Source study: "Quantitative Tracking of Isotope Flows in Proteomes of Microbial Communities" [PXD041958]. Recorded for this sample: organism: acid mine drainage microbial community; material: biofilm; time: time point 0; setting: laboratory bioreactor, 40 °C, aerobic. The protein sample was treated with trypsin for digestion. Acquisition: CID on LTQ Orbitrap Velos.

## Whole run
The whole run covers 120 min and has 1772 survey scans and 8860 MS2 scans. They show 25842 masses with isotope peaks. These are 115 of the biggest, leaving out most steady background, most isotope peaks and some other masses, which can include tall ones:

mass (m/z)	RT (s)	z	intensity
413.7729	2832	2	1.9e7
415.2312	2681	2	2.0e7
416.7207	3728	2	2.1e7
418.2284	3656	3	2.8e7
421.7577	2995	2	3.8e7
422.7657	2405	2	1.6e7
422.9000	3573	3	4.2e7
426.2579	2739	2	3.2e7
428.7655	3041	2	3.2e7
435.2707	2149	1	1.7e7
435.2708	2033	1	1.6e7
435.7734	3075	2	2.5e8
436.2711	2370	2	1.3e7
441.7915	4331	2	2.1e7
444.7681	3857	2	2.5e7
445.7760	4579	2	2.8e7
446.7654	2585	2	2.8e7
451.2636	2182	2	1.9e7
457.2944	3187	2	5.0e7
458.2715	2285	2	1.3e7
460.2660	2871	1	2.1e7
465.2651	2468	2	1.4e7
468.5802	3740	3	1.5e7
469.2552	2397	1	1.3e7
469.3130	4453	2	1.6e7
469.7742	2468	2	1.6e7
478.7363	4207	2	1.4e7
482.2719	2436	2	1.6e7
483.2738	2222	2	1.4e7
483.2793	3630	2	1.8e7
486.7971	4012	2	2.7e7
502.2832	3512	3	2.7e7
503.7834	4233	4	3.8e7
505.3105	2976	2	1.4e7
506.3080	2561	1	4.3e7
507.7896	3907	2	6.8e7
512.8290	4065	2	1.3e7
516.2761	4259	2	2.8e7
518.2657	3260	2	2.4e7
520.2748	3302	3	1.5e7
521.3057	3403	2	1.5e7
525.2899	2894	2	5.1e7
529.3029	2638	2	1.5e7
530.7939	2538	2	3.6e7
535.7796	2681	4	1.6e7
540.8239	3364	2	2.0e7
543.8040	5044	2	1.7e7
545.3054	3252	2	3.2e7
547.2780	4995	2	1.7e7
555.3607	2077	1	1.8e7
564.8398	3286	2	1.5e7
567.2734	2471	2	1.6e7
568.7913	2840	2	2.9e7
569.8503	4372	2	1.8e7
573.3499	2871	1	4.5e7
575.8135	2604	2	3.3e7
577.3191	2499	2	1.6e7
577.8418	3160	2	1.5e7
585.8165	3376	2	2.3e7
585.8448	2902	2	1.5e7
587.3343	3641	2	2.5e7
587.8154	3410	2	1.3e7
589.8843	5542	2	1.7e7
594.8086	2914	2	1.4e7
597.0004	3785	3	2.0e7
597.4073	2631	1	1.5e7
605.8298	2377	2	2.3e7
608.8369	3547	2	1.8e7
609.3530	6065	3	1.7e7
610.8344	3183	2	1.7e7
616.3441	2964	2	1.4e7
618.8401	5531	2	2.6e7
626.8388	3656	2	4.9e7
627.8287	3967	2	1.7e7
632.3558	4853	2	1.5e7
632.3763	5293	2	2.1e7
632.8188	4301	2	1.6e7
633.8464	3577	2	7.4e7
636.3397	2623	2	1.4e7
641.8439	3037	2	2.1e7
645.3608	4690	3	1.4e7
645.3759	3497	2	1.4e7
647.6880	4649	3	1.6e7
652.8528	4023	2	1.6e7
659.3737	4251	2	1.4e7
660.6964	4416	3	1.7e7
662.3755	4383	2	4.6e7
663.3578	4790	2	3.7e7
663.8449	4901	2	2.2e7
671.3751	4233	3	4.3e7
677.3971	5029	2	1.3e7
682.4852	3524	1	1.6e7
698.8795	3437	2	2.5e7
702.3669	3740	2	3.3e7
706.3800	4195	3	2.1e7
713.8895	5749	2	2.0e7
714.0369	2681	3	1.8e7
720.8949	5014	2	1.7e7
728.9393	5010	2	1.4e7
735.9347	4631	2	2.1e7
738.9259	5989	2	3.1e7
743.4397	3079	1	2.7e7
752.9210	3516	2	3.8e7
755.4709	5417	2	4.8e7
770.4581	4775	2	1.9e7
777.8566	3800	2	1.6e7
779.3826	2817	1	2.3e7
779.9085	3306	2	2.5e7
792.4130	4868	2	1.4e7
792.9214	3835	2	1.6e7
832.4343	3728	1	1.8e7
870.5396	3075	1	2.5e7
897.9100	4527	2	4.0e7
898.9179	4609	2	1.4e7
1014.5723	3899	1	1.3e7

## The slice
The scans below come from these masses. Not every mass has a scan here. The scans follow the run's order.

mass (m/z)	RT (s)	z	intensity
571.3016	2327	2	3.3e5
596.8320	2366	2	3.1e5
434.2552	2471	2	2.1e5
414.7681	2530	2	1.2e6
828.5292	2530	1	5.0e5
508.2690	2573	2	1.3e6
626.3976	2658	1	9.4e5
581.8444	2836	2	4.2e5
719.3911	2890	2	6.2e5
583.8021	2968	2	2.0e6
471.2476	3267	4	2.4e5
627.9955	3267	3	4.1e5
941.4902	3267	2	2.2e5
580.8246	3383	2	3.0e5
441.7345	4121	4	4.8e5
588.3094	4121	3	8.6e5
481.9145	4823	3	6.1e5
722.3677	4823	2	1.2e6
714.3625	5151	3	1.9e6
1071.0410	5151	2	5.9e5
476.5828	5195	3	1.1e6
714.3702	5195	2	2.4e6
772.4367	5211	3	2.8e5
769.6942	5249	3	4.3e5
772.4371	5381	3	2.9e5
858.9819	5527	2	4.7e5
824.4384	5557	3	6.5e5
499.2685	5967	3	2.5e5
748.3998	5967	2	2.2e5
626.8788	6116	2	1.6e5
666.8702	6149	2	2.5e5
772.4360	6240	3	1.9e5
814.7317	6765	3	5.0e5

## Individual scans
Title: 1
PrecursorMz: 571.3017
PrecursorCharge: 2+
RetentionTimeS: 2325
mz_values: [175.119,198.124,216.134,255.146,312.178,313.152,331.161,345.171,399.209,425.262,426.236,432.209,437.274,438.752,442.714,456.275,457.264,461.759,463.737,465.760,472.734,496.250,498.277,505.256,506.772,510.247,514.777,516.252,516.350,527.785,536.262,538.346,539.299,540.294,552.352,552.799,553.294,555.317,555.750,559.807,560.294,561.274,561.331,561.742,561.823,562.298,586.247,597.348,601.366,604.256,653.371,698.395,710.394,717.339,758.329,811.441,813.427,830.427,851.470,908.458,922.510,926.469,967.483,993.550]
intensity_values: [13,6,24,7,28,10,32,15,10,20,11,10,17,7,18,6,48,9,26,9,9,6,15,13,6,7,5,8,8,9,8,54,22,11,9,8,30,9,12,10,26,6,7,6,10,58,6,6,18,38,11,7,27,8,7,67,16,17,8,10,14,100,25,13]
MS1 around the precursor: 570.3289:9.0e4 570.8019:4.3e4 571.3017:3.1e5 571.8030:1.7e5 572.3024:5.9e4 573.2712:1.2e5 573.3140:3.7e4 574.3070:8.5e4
Proposed sequence: SKDTGDILHR (prob. 50%); or SKDTGDLLHR (prob. 50%)
Peak annotations for the first candidate: 175.119 [y1], 198.124 [b2-H2O], 216.134 [b2], 312.178 [y2], 313.152 [b3-H2O], 331.161 [b3], 425.262 [y3], 432.209 [b4], 463.737 [y8²⁺], 527.785 [y9²⁺], 538.346 [y4], 562.298 [prec-H2O²⁺], 586.247 [b6-H2O], 604.256 [b6], 653.371 [y5], 710.394 [y6], 717.339 [b7], 811.441 [y7], 830.427 [b8], 908.458 [y8-H2O], 926.469 [y8], 967.483 [b9]

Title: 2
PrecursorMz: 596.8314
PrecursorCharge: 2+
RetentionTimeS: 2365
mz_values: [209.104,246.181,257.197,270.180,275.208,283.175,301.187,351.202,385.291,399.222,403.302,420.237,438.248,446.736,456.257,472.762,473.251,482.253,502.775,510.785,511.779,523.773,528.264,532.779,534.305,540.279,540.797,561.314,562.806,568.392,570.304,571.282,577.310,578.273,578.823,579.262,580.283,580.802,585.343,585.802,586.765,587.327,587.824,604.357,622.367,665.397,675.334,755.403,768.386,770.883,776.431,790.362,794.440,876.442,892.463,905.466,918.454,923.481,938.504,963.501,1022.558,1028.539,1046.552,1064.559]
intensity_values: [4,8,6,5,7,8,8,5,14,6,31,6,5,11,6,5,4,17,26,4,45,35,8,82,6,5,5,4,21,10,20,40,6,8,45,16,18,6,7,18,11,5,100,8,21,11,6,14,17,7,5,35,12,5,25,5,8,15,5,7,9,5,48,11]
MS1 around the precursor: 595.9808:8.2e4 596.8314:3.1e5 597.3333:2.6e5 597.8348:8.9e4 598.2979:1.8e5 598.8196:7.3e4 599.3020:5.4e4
Proposed sequence: AVVEEFDKKK (prob. 99%)
Peak annotations: 257.197 [y2-H2O], 270.180 [b3], 275.208 [y2], 385.291 [y3-H2O], 399.222 [b4], 403.302 [y3], 502.775 [y8-H2O²⁺], 511.779 [y8²⁺], 523.773 [b9²⁺], 528.264 [b5], 561.314 [y9²⁺], 587.824 [prec-H2O²⁺], 665.397 [y5], 675.334 [b6], 776.431 [y6-H2O], 790.362 [b7], 794.440 [y6], 905.466 [y7-H2O], 918.454 [b8], 923.481 [y7], 1022.558 [y8], 1028.539 [b9-H2O], 1046.552 [b9]

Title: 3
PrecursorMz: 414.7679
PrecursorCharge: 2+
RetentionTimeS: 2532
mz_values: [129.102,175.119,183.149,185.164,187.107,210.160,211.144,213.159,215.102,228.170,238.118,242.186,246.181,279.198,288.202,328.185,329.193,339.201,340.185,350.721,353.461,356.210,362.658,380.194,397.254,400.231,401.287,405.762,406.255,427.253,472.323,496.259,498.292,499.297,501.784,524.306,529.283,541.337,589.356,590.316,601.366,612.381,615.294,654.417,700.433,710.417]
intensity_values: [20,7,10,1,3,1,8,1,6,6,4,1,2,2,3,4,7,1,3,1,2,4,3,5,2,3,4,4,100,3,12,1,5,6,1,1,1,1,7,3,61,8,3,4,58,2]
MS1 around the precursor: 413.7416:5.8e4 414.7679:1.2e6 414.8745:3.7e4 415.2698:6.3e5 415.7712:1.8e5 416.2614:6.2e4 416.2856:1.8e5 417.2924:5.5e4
Proposed sequence: KVEAIIR (prob. 90%)
Peak annotations: 175.119 [y1], 210.160 [b2-H2O], 211.144 [b2-NH3], 228.170 [b2], 288.202 [y2], 339.201 [b3-H2O], 340.185 [b3-NH3], 350.721 [y6²⁺], 401.287 [y3], 405.762 [prec-H2O²⁺], 406.255 [prec-NH3²⁺], 427.253 [EAII internal], 472.323 [y4], 524.306 [b5-NH3], 541.337 [b5], 601.366 [y5], 654.417 [b6], 700.433 [y6]

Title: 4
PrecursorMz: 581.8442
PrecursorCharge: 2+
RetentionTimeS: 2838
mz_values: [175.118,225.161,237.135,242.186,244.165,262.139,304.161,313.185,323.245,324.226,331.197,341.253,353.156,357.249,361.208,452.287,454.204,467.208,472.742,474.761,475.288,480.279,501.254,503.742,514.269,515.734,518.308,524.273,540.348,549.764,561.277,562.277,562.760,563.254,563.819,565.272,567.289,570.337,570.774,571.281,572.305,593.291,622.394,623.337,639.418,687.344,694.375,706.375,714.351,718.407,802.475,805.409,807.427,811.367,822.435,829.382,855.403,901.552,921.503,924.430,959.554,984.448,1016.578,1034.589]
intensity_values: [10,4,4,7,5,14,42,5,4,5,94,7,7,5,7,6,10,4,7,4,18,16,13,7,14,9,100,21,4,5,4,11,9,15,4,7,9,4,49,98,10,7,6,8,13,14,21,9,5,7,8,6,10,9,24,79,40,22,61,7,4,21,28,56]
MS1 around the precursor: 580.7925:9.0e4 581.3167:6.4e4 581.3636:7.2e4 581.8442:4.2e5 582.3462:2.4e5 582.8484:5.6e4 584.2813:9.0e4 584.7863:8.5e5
Proposed sequence: KLVQAVYVDK (prob. 99%)
Peak annotations: 225.161 [b2-NH3], 242.186 [b2], 262.139 [y2], 323.245 [b3-H2O], 324.226 [b3-NH3], 341.253 [b3], 361.208 [y3], 452.287 [b4-NH3], 524.273 [y4], 540.348 [b5], 622.394 [b6-NH3], 623.337 [y5], 639.418 [b6], 694.375 [y6], 802.475 [b7], 805.409 [y7-NH3], 822.435 [y7], 901.552 [b8], 921.503 [y8], 1016.578 [b9], 1034.589 [y9]

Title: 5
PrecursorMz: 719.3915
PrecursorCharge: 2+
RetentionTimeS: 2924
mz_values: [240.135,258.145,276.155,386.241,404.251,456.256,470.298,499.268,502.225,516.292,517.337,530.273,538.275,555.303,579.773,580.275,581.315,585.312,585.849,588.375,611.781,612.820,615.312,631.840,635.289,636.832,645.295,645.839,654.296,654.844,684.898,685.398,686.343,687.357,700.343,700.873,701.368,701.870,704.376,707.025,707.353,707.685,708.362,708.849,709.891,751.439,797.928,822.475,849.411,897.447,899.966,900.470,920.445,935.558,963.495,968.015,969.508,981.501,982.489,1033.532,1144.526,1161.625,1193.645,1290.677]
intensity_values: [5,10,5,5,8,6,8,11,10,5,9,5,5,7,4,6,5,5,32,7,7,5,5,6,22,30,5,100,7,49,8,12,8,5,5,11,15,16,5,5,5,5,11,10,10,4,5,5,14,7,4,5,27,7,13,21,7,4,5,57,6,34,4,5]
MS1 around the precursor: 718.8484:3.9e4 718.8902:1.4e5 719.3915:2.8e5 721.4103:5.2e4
Proposed sequence: SREEIAYALKEK picked at isotope +1 (prob. 99%)
Peak annotations: 258.145 [y2-H2O], 276.155 [y2], 386.241 [y3-H2O], 404.251 [y3], 502.225 [b4], 517.337 [y4], 581.315 [b10²⁺], 588.375 [y5], 615.312 [b5], 636.832 [b11-H2O²⁺], 645.839 [b11²⁺], 686.343 [b6], 709.891 [prec-H2O²⁺], 751.439 [y6], 822.475 [y7], 849.411 [b7], 920.445 [b8], 935.558 [y8], 1033.532 [b9], 1161.625 [b10], 1193.645 [y10], 1290.677 [b11]

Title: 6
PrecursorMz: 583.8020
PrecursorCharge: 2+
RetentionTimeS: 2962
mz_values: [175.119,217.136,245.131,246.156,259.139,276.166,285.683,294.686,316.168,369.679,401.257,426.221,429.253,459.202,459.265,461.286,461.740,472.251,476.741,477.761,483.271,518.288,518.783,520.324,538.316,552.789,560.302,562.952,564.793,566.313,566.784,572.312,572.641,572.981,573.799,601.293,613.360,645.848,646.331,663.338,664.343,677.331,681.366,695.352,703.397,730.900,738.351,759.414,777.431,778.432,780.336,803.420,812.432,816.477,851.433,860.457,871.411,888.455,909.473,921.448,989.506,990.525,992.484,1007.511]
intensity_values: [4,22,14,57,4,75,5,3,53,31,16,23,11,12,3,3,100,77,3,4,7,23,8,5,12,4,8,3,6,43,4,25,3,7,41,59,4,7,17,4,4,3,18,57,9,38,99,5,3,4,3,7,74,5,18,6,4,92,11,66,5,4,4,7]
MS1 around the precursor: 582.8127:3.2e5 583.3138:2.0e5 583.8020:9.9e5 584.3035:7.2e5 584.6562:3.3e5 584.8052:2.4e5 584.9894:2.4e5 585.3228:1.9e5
Proposed sequence: MIALHQ[Deamidated]PEAR (prob. 99%)
Peak annotations: 175.119 [y1], 217.136 [a2], 245.131 [b2], 246.156 [y2], 316.168 [b3], 369.679 [y6²⁺], 401.257 [a4], 426.221 [y7²⁺], 429.253 [b4], 461.740 [y8²⁺], 472.251 [y4], 538.316 [a5], 566.313 [b5], 601.293 [y5], 695.352 [b6], 738.351 [y6], 851.433 [y7], 921.448 [b8], 992.484 [b9]

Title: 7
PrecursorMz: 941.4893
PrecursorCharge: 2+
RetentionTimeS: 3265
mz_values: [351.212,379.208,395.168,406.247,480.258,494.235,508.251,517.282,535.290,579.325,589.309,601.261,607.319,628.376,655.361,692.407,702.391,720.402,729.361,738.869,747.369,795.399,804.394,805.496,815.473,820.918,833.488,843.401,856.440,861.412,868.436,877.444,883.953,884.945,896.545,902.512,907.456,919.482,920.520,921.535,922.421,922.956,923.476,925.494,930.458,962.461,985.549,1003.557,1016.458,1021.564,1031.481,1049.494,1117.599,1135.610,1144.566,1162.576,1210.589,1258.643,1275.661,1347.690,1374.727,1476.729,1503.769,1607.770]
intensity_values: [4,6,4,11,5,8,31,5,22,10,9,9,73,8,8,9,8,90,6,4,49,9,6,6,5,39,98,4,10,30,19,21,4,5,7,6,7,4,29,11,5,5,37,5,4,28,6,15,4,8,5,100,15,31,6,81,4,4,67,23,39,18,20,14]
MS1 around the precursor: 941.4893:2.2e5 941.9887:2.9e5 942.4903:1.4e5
Proposed sequence: LGAHEVILSTNPDEMKK (prob. 99%)
Peak annotations: 351.212 [a4], 379.208 [b4], 395.168 [GAHE internal], 406.247 [y3], 480.258 [a5], 508.251 [b5], 517.282 [y4-H2O], 535.290 [y4], 579.325 [a6], 589.309 [b6-H2O], 601.261 [PDEMK internal], 607.319 [b6], 692.407 [a7], 702.391 [b7-H2O], 720.402 [b7], 729.361 [y6-H2O], 738.869 [b14²⁺], 747.369 [y6], 804.394 [b15²⁺], 805.496 [a8], 815.473 [b8-H2O], 820.918 [y14²⁺], 833.488 [b8], 843.401 [y7-H2O], 856.440 [y15²⁺], 861.412 [y7], 868.436 [b16²⁺], 884.945 [y16²⁺], 902.512 [b9-H2O], 920.520 [b9], 962.461 [y8], 1003.557 [b10-H2O], 1021.564 [b10], 1031.481 [y9-H2O], 1049.494 [y9], 1117.599 [b11-H2O], 1135.610 [b11], 1144.566 [y10-H2O], 1162.576 [y10], 1258.643 [y11-NH3], 1275.661 [y11], 1347.690 [b13], 1374.727 [y12], 1476.729 [b14], 1503.769 [y13], 1607.770 [b15]

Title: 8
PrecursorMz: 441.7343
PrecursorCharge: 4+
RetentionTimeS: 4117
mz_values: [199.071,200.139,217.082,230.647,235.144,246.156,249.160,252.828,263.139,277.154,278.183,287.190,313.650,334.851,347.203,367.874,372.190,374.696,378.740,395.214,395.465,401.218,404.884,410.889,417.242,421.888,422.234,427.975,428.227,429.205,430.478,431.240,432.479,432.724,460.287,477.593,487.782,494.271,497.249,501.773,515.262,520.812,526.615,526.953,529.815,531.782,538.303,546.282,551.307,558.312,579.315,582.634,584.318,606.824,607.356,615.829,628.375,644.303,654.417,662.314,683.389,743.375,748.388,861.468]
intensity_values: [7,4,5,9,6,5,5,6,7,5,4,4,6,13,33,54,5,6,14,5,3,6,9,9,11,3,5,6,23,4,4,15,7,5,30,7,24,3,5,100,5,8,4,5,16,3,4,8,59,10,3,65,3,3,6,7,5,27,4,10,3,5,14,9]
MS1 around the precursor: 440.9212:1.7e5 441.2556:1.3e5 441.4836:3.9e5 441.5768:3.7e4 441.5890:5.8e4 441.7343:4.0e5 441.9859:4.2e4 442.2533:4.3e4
Proposed sequence: QGFLSEVMDKPEKVR picked at isotope +1 (prob. 99%)
Peak annotations: 199.071 [SE-H2O internal], 217.082 [SE internal], 252.828 [y6³⁺], 334.851 [y8³⁺], 367.874 [y9³⁺], 378.740 [y6²⁺], 395.214 [y13⁴⁺], 395.465 [y13⁴⁺+i], 410.889 [y10³⁺], 428.227 [b4-H2O], 477.593 [y12³⁺], 497.249 [b13³⁺], 501.773 [y8²⁺], 515.262 [b5-H2O], 526.615 [y13³⁺], 526.953 [y13³⁺+i], 551.307 [y9²⁺], 606.824 [y10-H2O²⁺], 615.829 [y10²⁺], 628.375 [y5], 644.303 [b6-H2O], 662.314 [b6], 743.375 [b7-H2O]

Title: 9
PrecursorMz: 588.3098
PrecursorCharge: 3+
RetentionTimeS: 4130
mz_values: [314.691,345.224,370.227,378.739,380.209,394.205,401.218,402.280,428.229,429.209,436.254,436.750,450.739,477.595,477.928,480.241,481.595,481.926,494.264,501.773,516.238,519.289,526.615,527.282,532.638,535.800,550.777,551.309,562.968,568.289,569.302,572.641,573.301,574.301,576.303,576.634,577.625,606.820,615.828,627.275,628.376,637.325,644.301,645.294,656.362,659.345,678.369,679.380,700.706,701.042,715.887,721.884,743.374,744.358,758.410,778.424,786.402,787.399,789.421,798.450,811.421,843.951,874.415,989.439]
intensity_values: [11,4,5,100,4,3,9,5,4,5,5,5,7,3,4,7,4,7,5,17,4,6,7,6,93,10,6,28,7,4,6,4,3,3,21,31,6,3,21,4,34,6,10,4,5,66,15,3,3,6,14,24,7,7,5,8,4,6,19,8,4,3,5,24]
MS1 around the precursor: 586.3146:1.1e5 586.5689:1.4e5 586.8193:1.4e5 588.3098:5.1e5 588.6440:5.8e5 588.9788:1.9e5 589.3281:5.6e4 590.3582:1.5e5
Proposed sequence: QGFLSEVMDKPEKVR (prob. 99%)
Peak annotations: 314.691 [y5²⁺], 370.227 [y6-NH3²⁺], 378.739 [y6²⁺], 402.280 [y3], 428.229 [b4-H2O], 429.209 [b4-NH3], 436.254 [y7²⁺], 477.595 [y12³⁺], 477.928 [y12³⁺+i], 501.773 [y8²⁺], 526.615 [y13³⁺], 551.309 [y9²⁺], 606.820 [y10-H2O²⁺], 615.828 [y10²⁺], 628.376 [y5], 644.301 [b6-H2O], 659.345 [y11²⁺], 715.887 [y12²⁺], 743.374 [b7-H2O], 744.358 [b7-NH3], 789.421 [y13²⁺], 874.415 [b8-H2O], 989.439 [b9-H2O]

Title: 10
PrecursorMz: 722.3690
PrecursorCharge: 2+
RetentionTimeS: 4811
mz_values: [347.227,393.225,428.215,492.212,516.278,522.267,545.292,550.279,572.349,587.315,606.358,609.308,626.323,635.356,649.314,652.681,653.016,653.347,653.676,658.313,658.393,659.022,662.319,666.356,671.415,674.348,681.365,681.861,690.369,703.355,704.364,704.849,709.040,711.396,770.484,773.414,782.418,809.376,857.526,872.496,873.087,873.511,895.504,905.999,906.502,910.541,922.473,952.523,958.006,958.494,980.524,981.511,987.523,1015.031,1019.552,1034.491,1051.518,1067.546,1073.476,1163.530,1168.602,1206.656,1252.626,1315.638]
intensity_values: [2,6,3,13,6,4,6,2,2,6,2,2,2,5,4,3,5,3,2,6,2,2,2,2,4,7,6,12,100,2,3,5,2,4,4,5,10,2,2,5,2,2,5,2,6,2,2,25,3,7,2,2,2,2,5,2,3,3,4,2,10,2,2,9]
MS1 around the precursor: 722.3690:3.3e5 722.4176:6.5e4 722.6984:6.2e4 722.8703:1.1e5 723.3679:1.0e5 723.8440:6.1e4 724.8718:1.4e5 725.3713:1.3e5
Proposed sequence: KM[Oxidation]TDGLFLEAFR (prob. 99%)
Peak annotations: 393.225 [y3], 428.215 [b4-CH4SO], 492.212 [b4], 522.267 [y4], 626.323 [y11-CH4SO²⁺], 635.356 [y5], 649.314 [y11-H2O²⁺], 658.313 [y11²⁺], 662.319 [b6], 690.369 [prec-CH4SO²⁺], 782.418 [y6], 809.376 [b7], 895.504 [y7], 922.473 [b8], 952.523 [y8], 1034.491 [b9-NH3], 1051.518 [b9], 1067.546 [y9], 1168.602 [y10], 1315.638 [y11]

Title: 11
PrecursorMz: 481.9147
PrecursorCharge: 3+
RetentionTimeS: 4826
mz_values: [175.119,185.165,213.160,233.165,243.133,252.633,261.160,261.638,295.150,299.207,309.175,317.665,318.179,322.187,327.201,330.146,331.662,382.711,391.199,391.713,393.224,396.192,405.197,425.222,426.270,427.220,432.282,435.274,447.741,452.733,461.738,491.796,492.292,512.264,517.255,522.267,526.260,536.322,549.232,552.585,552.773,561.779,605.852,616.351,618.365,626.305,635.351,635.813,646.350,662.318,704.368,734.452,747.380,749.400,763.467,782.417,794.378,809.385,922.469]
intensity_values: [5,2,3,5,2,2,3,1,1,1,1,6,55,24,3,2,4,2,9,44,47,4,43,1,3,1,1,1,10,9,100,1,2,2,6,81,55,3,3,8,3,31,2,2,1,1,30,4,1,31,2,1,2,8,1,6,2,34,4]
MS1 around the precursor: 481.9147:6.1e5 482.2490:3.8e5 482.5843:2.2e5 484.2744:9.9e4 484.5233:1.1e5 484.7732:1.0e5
The same neutral mass as scan 10, at another charge and at about the same time. The peaks in common include that scan's b6, b7, b8, y3, y4, y5 and y6.
Proposed sequence: KM[Oxidation]TDGLFLEAFR (prob. 99%)
Peak annotations: 175.119 [y1], 233.165 [LF-CO internal], 243.133 [LE internal], 252.633 [y4-H2O²⁺], 261.160 [LF internal], 261.638 [y4²⁺], 309.175 [y5-H2O²⁺], 318.179 [y5²⁺], 322.187 [y2], 331.662 [b6²⁺], 382.711 [y6-H2O²⁺], 391.713 [y6²⁺], 393.224 [y3], 396.192 [b7-H2O²⁺], 405.197 [b7²⁺], 452.733 [b8-H2O²⁺], 461.738 [b8²⁺], 517.255 [b9-H2O²⁺], 522.267 [y4], 526.260 [b9²⁺], 549.232 [b5], 552.773 [b10-H2O²⁺], 561.779 [b10²⁺], 626.305 [b11-H2O²⁺], 635.351 [y5], 662.318 [b6], 782.417 [y6], 809.385 [b7], 922.469 [b8]

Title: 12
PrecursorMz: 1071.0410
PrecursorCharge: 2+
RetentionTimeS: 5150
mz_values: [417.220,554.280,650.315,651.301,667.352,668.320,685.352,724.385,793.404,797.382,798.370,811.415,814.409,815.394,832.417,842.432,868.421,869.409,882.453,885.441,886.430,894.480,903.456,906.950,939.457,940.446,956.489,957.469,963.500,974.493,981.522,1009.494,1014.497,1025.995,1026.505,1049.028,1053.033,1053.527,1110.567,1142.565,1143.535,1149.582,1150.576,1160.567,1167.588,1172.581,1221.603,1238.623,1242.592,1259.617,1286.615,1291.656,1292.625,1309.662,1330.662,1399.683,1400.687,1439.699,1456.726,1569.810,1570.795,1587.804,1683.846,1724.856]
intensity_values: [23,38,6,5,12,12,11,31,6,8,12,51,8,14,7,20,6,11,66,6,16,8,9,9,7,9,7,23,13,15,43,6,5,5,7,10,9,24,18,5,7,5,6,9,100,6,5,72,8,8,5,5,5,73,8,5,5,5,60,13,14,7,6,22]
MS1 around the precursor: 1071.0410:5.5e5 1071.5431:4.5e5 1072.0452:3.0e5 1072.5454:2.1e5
Proposed sequence: TNLENLFAAGEVASGLHGANR (prob. 99%)
Peak annotations: 417.220 [y4], 554.280 [y5], 668.320 [b6-NH3], 685.352 [b6], 724.385 [y7], 793.404 [y8-H2O], 811.415 [y8], 814.409 [b7-H2O], 815.394 [b7-NH3], 832.417 [b7], 842.432 [y17²⁺], 882.453 [y9], 885.441 [b8-H2O], 886.430 [b8-NH3], 903.456 [b8], 906.950 [y18²⁺], 956.489 [b9-H2O], 957.469 [b9-NH3], 963.500 [y19²⁺], 974.493 [b9], 981.522 [y10], 1014.497 [b10-NH3], 1110.567 [y11], 1143.535 [b11-NH3], 1149.582 [y12-H2O], 1150.576 [y12-H2O+i], 1160.567 [b11], 1167.588 [y12], 1221.603 [y13-NH3], 1238.623 [y13], 1242.592 [b12-NH3], 1259.617 [b12], 1291.656 [y14-H2O], 1292.625 [y14-NH3], 1309.662 [y14], 1330.662 [b13], 1399.683 [b14-H2O], 1400.687 [b14-H2O+i], 1439.699 [y15-NH3], 1456.726 [y15], 1569.810 [y16], 1587.804 [b16], 1683.846 [y17], 1724.856 [b17]

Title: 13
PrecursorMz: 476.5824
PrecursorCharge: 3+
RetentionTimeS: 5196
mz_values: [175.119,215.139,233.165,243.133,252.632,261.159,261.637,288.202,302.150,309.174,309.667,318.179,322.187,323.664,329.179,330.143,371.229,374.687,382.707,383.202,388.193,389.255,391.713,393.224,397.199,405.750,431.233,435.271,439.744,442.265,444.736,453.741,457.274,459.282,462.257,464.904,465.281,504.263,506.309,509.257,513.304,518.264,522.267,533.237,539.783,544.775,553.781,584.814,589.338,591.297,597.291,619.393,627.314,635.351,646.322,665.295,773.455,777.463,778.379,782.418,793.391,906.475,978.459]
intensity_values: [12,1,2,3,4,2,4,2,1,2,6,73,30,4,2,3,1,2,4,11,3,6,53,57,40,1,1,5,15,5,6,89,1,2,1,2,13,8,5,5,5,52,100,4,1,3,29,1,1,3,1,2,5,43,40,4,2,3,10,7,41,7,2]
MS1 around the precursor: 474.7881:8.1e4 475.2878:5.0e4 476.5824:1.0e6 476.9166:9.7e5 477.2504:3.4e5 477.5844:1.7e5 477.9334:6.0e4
Against scan 11, the neutral mass is about 16.00 Da lighter. The peaks in common include that scan's y2, y3, y4, y4²⁺, y5, y5²⁺, y6 and y6²⁺. Shifted by that mass, divided by the ion's charge: scan 11's b5 to 533.237, b6 to 646.322, b6²⁺ to 323.664, b7 to 793.391, b7²⁺ to 397.199.
Proposed sequence: KMTDGLFLEAFR (prob. 99%)
Peak annotations: 175.119 [y1], 215.139 [LE-CO internal], 233.165 [LF-CO internal], 243.133 [LE internal], 252.632 [y4-H2O²⁺], 261.159 [LF internal], 261.637 [y4²⁺], 309.174 [y5-H2O²⁺], 309.667 [y5-NH3²⁺], 318.179 [y5²⁺], 322.187 [y2], 323.664 [b6²⁺], 382.707 [y6-H2O²⁺], 383.202 [y6-NH3²⁺], 388.193 [b7-H2O²⁺], 391.713 [y6²⁺], 393.224 [y3], 397.199 [b7²⁺], 439.744 [y7-NH3²⁺], 444.736 [b8-H2O²⁺], 453.741 [b8²⁺], 509.257 [b9-H2O²⁺], 518.264 [b9²⁺], 522.267 [y4], 533.237 [b5], 544.775 [b10-H2O²⁺], 553.781 [b10²⁺], 627.314 [b11²⁺], 635.351 [y5], 646.322 [b6], 782.418 [y6], 793.391 [b7], 906.475 [b8]

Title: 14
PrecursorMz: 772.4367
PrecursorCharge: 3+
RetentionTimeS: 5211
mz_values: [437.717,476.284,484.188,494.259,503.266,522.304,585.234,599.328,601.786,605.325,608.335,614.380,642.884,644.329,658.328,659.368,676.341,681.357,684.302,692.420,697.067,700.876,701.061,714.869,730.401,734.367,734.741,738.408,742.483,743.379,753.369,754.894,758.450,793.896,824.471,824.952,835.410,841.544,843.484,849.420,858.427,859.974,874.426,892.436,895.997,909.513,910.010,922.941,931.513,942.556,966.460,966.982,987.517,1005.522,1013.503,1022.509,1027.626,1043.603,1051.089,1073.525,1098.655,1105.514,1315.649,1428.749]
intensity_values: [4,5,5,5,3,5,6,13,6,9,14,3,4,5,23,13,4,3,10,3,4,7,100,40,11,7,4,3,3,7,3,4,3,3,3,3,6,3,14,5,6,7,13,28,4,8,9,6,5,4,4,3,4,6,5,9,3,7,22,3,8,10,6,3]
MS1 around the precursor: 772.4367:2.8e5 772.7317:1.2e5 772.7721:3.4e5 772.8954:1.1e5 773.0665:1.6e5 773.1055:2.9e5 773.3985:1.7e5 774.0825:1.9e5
Proposed sequence: ITPSVVAFTDKGEVLVGQ[Deamidated]VAKR (prob. 70%); or another sequence or form (prob. 30%)
Peak annotations: 642.884 [y12²⁺], 701.061 [y20³⁺], 734.741 [y21³⁺], 758.450 [y7], 824.471 [y15²⁺], 859.974 [y16²⁺], 909.513 [y17²⁺], 910.010 [y17²⁺+i], 1051.089 [y20²⁺]

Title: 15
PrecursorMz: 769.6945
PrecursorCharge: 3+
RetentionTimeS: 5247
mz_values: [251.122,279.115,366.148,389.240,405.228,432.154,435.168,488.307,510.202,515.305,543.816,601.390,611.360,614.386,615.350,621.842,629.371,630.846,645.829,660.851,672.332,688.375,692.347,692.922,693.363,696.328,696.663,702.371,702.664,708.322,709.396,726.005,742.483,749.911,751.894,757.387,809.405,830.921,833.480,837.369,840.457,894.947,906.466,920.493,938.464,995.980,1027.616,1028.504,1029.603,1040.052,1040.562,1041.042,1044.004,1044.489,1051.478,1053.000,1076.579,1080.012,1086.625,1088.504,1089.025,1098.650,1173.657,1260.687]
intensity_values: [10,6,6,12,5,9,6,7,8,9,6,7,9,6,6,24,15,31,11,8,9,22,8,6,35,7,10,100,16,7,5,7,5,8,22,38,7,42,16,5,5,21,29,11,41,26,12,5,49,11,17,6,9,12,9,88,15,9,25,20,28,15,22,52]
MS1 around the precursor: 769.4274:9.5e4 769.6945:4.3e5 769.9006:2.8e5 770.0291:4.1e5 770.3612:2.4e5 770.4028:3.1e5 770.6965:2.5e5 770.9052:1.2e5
Proposed sequence: MANDSQFGLASYLFTEDNKR (prob. 90%)
Peak annotations: 432.154 [b4], 672.332 [y11²⁺], 757.387 [y13²⁺], 830.921 [y14²⁺], 894.947 [y15²⁺], 938.464 [y16²⁺], 995.980 [y17²⁺], 1044.004 [y18-H2O²⁺], 1044.489 [y18-NH3²⁺], 1053.000 [y18²⁺], 1080.012 [y19-NH3²⁺]

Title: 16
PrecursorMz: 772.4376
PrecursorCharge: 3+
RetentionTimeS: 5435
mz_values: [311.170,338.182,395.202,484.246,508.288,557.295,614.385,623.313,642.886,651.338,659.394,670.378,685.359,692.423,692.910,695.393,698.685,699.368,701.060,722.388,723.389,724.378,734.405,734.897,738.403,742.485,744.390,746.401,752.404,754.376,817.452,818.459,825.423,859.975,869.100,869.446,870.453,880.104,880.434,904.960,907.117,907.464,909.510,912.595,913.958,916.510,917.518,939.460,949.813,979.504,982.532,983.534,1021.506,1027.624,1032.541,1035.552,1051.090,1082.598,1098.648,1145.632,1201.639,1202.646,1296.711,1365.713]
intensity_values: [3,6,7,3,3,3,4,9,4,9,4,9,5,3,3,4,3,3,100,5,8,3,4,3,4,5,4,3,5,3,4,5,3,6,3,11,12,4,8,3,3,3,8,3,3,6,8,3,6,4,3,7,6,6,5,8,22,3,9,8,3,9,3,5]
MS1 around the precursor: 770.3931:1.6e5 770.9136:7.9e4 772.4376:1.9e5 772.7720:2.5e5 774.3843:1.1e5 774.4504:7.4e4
Proposed sequence: ITPSVVAFTDKGEVLVGQ[Deamidated]VAKR (prob. 75%); or another sequence or form (prob. 25%)
Peak annotations: 642.886 [y12²⁺], 701.060 [y20³⁺], 859.975 [y16²⁺], 909.510 [y17²⁺], 916.510 [b9], 1051.090 [y20²⁺]

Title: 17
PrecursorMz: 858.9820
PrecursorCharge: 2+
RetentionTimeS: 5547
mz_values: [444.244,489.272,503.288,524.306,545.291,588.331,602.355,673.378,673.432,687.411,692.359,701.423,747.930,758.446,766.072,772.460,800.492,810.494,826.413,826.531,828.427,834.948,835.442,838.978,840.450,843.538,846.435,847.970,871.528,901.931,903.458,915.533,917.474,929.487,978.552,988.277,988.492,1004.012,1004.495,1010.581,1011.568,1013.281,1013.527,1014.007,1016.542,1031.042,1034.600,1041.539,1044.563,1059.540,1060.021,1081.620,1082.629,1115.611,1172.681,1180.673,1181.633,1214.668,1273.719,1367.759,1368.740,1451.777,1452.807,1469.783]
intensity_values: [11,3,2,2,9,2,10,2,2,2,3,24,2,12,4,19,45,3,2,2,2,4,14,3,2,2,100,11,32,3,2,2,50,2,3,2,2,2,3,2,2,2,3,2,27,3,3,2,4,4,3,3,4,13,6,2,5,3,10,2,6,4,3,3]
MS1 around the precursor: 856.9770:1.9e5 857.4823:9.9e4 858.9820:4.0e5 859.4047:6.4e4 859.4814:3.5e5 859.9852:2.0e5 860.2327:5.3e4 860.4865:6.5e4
Proposed sequence: IFLEVVVAPGFTPEAK (prob. 99%)
Peak annotations: 444.244 [y4], 489.272 [FLEV internal], 503.288 [b4], 545.291 [y5], 602.355 [b5], 673.432 [a6], 692.359 [y6], 701.423 [b6], 800.492 [b7], 828.427 [y8-H2O], 843.538 [a8], 846.435 [y8], 871.528 [b8], 917.474 [y9], 1016.542 [y10], 1115.611 [y11], 1172.681 [b11], 1214.668 [y12], 1273.719 [b12]

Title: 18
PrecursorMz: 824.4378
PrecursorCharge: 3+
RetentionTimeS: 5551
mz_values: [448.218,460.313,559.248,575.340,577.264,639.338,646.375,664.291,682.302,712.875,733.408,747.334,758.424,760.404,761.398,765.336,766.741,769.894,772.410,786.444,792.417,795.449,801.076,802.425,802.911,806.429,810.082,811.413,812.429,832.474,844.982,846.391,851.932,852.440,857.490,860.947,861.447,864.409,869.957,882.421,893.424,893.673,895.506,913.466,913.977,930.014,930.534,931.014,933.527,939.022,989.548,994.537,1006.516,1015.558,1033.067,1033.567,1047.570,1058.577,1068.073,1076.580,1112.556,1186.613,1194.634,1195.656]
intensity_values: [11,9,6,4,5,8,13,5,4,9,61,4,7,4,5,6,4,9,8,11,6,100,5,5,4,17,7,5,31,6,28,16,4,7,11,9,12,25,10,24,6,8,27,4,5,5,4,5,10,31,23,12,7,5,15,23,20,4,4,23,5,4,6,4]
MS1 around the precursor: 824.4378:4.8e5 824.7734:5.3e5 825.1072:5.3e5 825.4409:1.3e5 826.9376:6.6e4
Proposed sequence: VGYSSTSTVPAKVFNTVSADLSIK (prob. 99%)
Peak annotations: 460.313 [y4], 575.340 [y5], 577.264 [b6-H2O], 639.338 [b13²⁺], 646.375 [y6], 664.291 [b7-H2O], 682.302 [b7], 712.875 [b14²⁺], 733.408 [y7], 765.336 [b8-H2O], 769.894 [b15²⁺], 772.410 [y22³⁺], 786.444 [y15-H2O²⁺], 795.449 [y15²⁺], 811.413 [b16-H2O²⁺], 832.474 [y8], 844.982 [y16²⁺], 860.947 [b17-H2O²⁺], 861.447 [b17-NH3²⁺], 864.409 [b9-H2O], 869.957 [b17²⁺], 882.421 [b9], 895.506 [y17²⁺], 913.466 [b18²⁺], 930.014 [y18-H2O²⁺], 933.527 [y9], 939.022 [y18²⁺], 989.548 [y19²⁺], 1033.067 [y20²⁺], 1033.567 [y20²⁺+i], 1047.570 [y10], 1068.073 [y21-NH3²⁺], 1076.580 [y21²⁺], 1186.613 [y23²⁺], 1194.634 [y11]

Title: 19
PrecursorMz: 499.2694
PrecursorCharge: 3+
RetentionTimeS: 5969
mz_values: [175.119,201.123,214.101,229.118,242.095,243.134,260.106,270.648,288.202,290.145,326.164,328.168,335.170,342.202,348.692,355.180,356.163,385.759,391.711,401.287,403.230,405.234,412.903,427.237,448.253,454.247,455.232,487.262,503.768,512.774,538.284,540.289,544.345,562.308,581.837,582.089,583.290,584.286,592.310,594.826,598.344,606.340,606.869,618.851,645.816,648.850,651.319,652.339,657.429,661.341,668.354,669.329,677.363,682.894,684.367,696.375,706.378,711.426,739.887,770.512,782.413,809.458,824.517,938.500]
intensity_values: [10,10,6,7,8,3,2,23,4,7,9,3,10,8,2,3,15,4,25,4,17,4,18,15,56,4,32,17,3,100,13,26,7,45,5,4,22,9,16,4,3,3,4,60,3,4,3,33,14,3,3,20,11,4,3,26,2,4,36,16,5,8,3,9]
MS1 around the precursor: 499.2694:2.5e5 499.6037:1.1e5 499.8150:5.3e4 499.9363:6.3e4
Proposed sequence: QMLVELLEHLDR (prob. 99%)
Peak annotations: 175.119 [y1], 201.123 [VE-CO internal], 229.118 [VE internal], 242.095 [b2-H2O], 243.134 [EL internal], 260.106 [b2], 270.648 [y4²⁺], 290.145 [y2], 326.164 [y5-H2O²⁺], 335.170 [y5²⁺], 342.202 [LVE internal], 355.180 [b3-H2O], 356.163 [b3-NH3], 391.711 [y6²⁺], 403.230 [y3], 412.903 [y10³⁺], 448.253 [y7²⁺], 454.247 [b4-H2O], 455.232 [b4-NH3], 503.768 [y8-H2O²⁺], 512.774 [y8²⁺], 538.284 [b9-H2O²⁺], 540.289 [y4], 562.308 [y9²⁺], 583.290 [b5-H2O], 594.826 [b10-H2O²⁺], 618.851 [y10²⁺], 651.319 [y5-H2O], 652.339 [b11-H2O²⁺], 661.341 [b11²⁺], 669.329 [y5], 684.367 [y11²⁺], 696.375 [b6-H2O], 782.413 [y6], 809.458 [b7-H2O], 938.500 [b8-H2O]

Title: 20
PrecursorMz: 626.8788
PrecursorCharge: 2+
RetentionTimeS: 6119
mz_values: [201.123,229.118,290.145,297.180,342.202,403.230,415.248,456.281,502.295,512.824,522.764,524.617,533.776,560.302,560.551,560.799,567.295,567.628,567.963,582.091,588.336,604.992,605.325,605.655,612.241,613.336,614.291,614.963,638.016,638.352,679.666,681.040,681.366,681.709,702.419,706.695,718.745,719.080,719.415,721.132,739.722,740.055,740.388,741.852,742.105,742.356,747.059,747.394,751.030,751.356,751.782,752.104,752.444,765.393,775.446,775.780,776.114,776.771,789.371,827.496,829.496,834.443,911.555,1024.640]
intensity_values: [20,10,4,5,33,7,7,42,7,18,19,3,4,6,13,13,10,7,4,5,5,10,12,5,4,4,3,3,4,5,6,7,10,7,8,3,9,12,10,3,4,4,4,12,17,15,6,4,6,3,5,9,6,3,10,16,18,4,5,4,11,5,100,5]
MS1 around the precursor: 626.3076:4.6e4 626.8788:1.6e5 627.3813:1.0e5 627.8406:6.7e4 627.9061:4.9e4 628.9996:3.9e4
Proposed sequence: DLLPILEQIAK (prob. 85%); or another sequence or form (prob. 15%)
Peak annotations: 201.123 [a2], 229.118 [b2], 342.202 [b3], 456.281 [y8²⁺], 512.824 [y9²⁺], 588.336 [y5], 911.555 [y8], 1024.640 [y9]

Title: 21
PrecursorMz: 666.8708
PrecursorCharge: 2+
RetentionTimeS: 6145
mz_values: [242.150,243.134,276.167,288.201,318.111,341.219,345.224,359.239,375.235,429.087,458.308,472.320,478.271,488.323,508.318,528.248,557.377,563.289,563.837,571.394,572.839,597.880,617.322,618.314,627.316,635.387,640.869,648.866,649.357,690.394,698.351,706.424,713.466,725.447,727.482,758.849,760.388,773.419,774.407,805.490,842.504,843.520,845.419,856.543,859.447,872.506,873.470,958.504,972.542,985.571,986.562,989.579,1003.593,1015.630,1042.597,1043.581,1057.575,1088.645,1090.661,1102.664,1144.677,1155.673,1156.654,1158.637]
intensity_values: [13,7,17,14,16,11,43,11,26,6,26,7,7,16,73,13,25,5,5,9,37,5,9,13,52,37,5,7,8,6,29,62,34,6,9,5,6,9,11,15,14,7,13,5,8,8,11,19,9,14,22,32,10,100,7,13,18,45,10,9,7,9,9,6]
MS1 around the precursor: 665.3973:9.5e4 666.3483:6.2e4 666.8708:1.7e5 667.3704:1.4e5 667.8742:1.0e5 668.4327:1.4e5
Proposed sequence: GMEPLVAFLVTR (prob. 99%)
Peak annotations: 276.167 [y2], 318.111 [b3], 375.235 [y3], 488.323 [y4], 508.318 [y9²⁺], 528.248 [b5], 563.837 [y10-H2O²⁺], 572.839 [y10²⁺], 627.316 [b6], 635.387 [y5], 698.351 [b7], 706.424 [y6], 805.490 [y7], 845.419 [b8], 958.504 [b9], 1015.630 [y9], 1057.575 [b10], 1144.677 [y10]

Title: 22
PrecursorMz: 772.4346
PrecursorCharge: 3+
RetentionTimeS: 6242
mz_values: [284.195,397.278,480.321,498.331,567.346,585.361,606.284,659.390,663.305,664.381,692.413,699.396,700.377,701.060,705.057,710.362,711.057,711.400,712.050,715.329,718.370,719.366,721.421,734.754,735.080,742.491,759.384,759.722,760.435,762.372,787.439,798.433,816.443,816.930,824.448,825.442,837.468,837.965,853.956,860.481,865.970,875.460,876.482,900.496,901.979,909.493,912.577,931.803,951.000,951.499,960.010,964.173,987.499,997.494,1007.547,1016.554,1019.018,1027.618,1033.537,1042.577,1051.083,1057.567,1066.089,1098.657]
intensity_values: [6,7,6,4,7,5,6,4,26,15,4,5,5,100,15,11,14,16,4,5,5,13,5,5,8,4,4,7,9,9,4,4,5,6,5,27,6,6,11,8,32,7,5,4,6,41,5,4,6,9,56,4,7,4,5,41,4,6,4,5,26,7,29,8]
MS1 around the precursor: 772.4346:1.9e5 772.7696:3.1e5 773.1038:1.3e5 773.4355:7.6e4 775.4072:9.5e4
Proposed sequence: IAVLTSGTMIAEDLGLKLENVK (prob. 90%)
Peak annotations: 284.195 [b3], 397.278 [b4], 480.321 [b5-H2O], 498.331 [b5], 567.346 [b6-H2O], 585.361 [b6], 711.057 [y20³⁺], 721.421 [y13²⁺], 837.468 [y15²⁺], 837.965 [y15²⁺+i], 865.970 [y16²⁺], 900.496 [y17-H2O²⁺], 909.493 [y17²⁺], 951.000 [y18-H2O²⁺], 951.499 [y18-NH3²⁺], 960.010 [y18²⁺], 1007.547 [y19-H2O²⁺], 1016.554 [y19²⁺], 1057.567 [y20-NH3²⁺], 1066.089 [y20²⁺]

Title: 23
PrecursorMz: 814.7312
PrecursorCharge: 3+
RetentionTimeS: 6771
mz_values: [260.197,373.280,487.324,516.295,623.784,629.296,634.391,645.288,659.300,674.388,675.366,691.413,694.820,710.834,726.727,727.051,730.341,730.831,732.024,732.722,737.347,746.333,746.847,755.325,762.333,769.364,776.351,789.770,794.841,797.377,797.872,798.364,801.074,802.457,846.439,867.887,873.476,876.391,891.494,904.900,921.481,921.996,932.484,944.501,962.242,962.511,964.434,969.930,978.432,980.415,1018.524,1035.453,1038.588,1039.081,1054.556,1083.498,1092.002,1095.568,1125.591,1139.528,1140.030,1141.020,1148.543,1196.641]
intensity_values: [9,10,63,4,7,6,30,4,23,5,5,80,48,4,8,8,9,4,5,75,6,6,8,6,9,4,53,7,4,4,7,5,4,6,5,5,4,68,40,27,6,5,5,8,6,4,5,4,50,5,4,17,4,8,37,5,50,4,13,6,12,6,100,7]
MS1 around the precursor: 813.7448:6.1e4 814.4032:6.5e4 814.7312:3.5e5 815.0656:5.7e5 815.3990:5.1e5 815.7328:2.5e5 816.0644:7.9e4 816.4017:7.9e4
Proposed sequence: MVHN[Deamidated]GIEYGLMAAYAEGFNILK (prob. 60%); or another sequence or form (prob. 40%)
Peak annotations: 260.197 [y2], 373.280 [y3], 487.324 [y4], 623.784 [b11²⁺], 634.391 [y5], 659.300 [b12²⁺], 674.388 [y6-NH3], 691.413 [y6], 694.820 [b13²⁺], 776.351 [b14²⁺], 867.887 [b16-NH3²⁺], 873.476 [y8-H2O], 876.391 [b16²⁺], 891.494 [y8], 904.900 [b17²⁺], 969.930 [b18-NH3²⁺], 978.432 [b18²⁺], 1035.453 [b19²⁺], 1054.556 [y9], 1092.002 [b20²⁺], 1125.591 [y10], 1139.528 [b21-H2O²⁺], 1140.030 [b21-NH3²⁺], 1148.543 [b21²⁺], 1196.641 [y11]

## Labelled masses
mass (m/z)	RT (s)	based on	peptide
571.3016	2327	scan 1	SKDTGDILHR (I or L uncertain)
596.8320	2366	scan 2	AVVEEFDKKK
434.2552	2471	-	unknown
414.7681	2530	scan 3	KVEAIIR
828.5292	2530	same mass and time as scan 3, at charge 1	KVEAIIR
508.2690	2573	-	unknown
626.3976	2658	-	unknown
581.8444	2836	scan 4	KLVQAVYVDK
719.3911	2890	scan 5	SREEIAYALKEK picked at isotope +1
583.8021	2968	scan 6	MIALHQ[Deamidated]PEAR
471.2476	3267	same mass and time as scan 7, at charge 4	LGAHEVILSTNPDEMKK
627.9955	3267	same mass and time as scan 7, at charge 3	LGAHEVILSTNPDEMKK
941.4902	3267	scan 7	LGAHEVILSTNPDEMKK
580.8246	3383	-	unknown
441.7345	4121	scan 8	QGFLSEVMDKPEKVR picked at isotope +1
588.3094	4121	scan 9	QGFLSEVMDKPEKVR
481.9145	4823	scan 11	KM[Oxidation]TDGLFLEAFR
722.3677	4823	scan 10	KM[Oxidation]TDGLFLEAFR
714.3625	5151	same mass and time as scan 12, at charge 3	TNLENLFAAGEVASGLHGANR
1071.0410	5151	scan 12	TNLENLFAAGEVASGLHGANR
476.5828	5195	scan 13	KMTDGLFLEAFR
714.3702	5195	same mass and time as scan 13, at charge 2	KMTDGLFLEAFR
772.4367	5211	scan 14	ITPSVVAFTDKGEVLVGQ[Deamidated]VAKR (uncertain)
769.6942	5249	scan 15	MANDSQFGLASYLFTEDNKR
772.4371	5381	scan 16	ITPSVVAFTDKGEVLVGQ[Deamidated]VAKR (uncertain)
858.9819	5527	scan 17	IFLEVVVAPGFTPEAK
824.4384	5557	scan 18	VGYSSTSTVPAKVFNTVSADLSIK
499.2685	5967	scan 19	QMLVELLEHLDR
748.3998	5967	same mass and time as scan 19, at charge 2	QMLVELLEHLDR
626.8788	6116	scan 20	DLLPILEQIAK
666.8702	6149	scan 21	GMEPLVAFLVTR
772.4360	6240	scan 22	IAVLTSGTMIAEDLGLKLENVK
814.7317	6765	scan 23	MVHN[Deamidated]GIEYGLMAAYAEGFNILK (uncertain)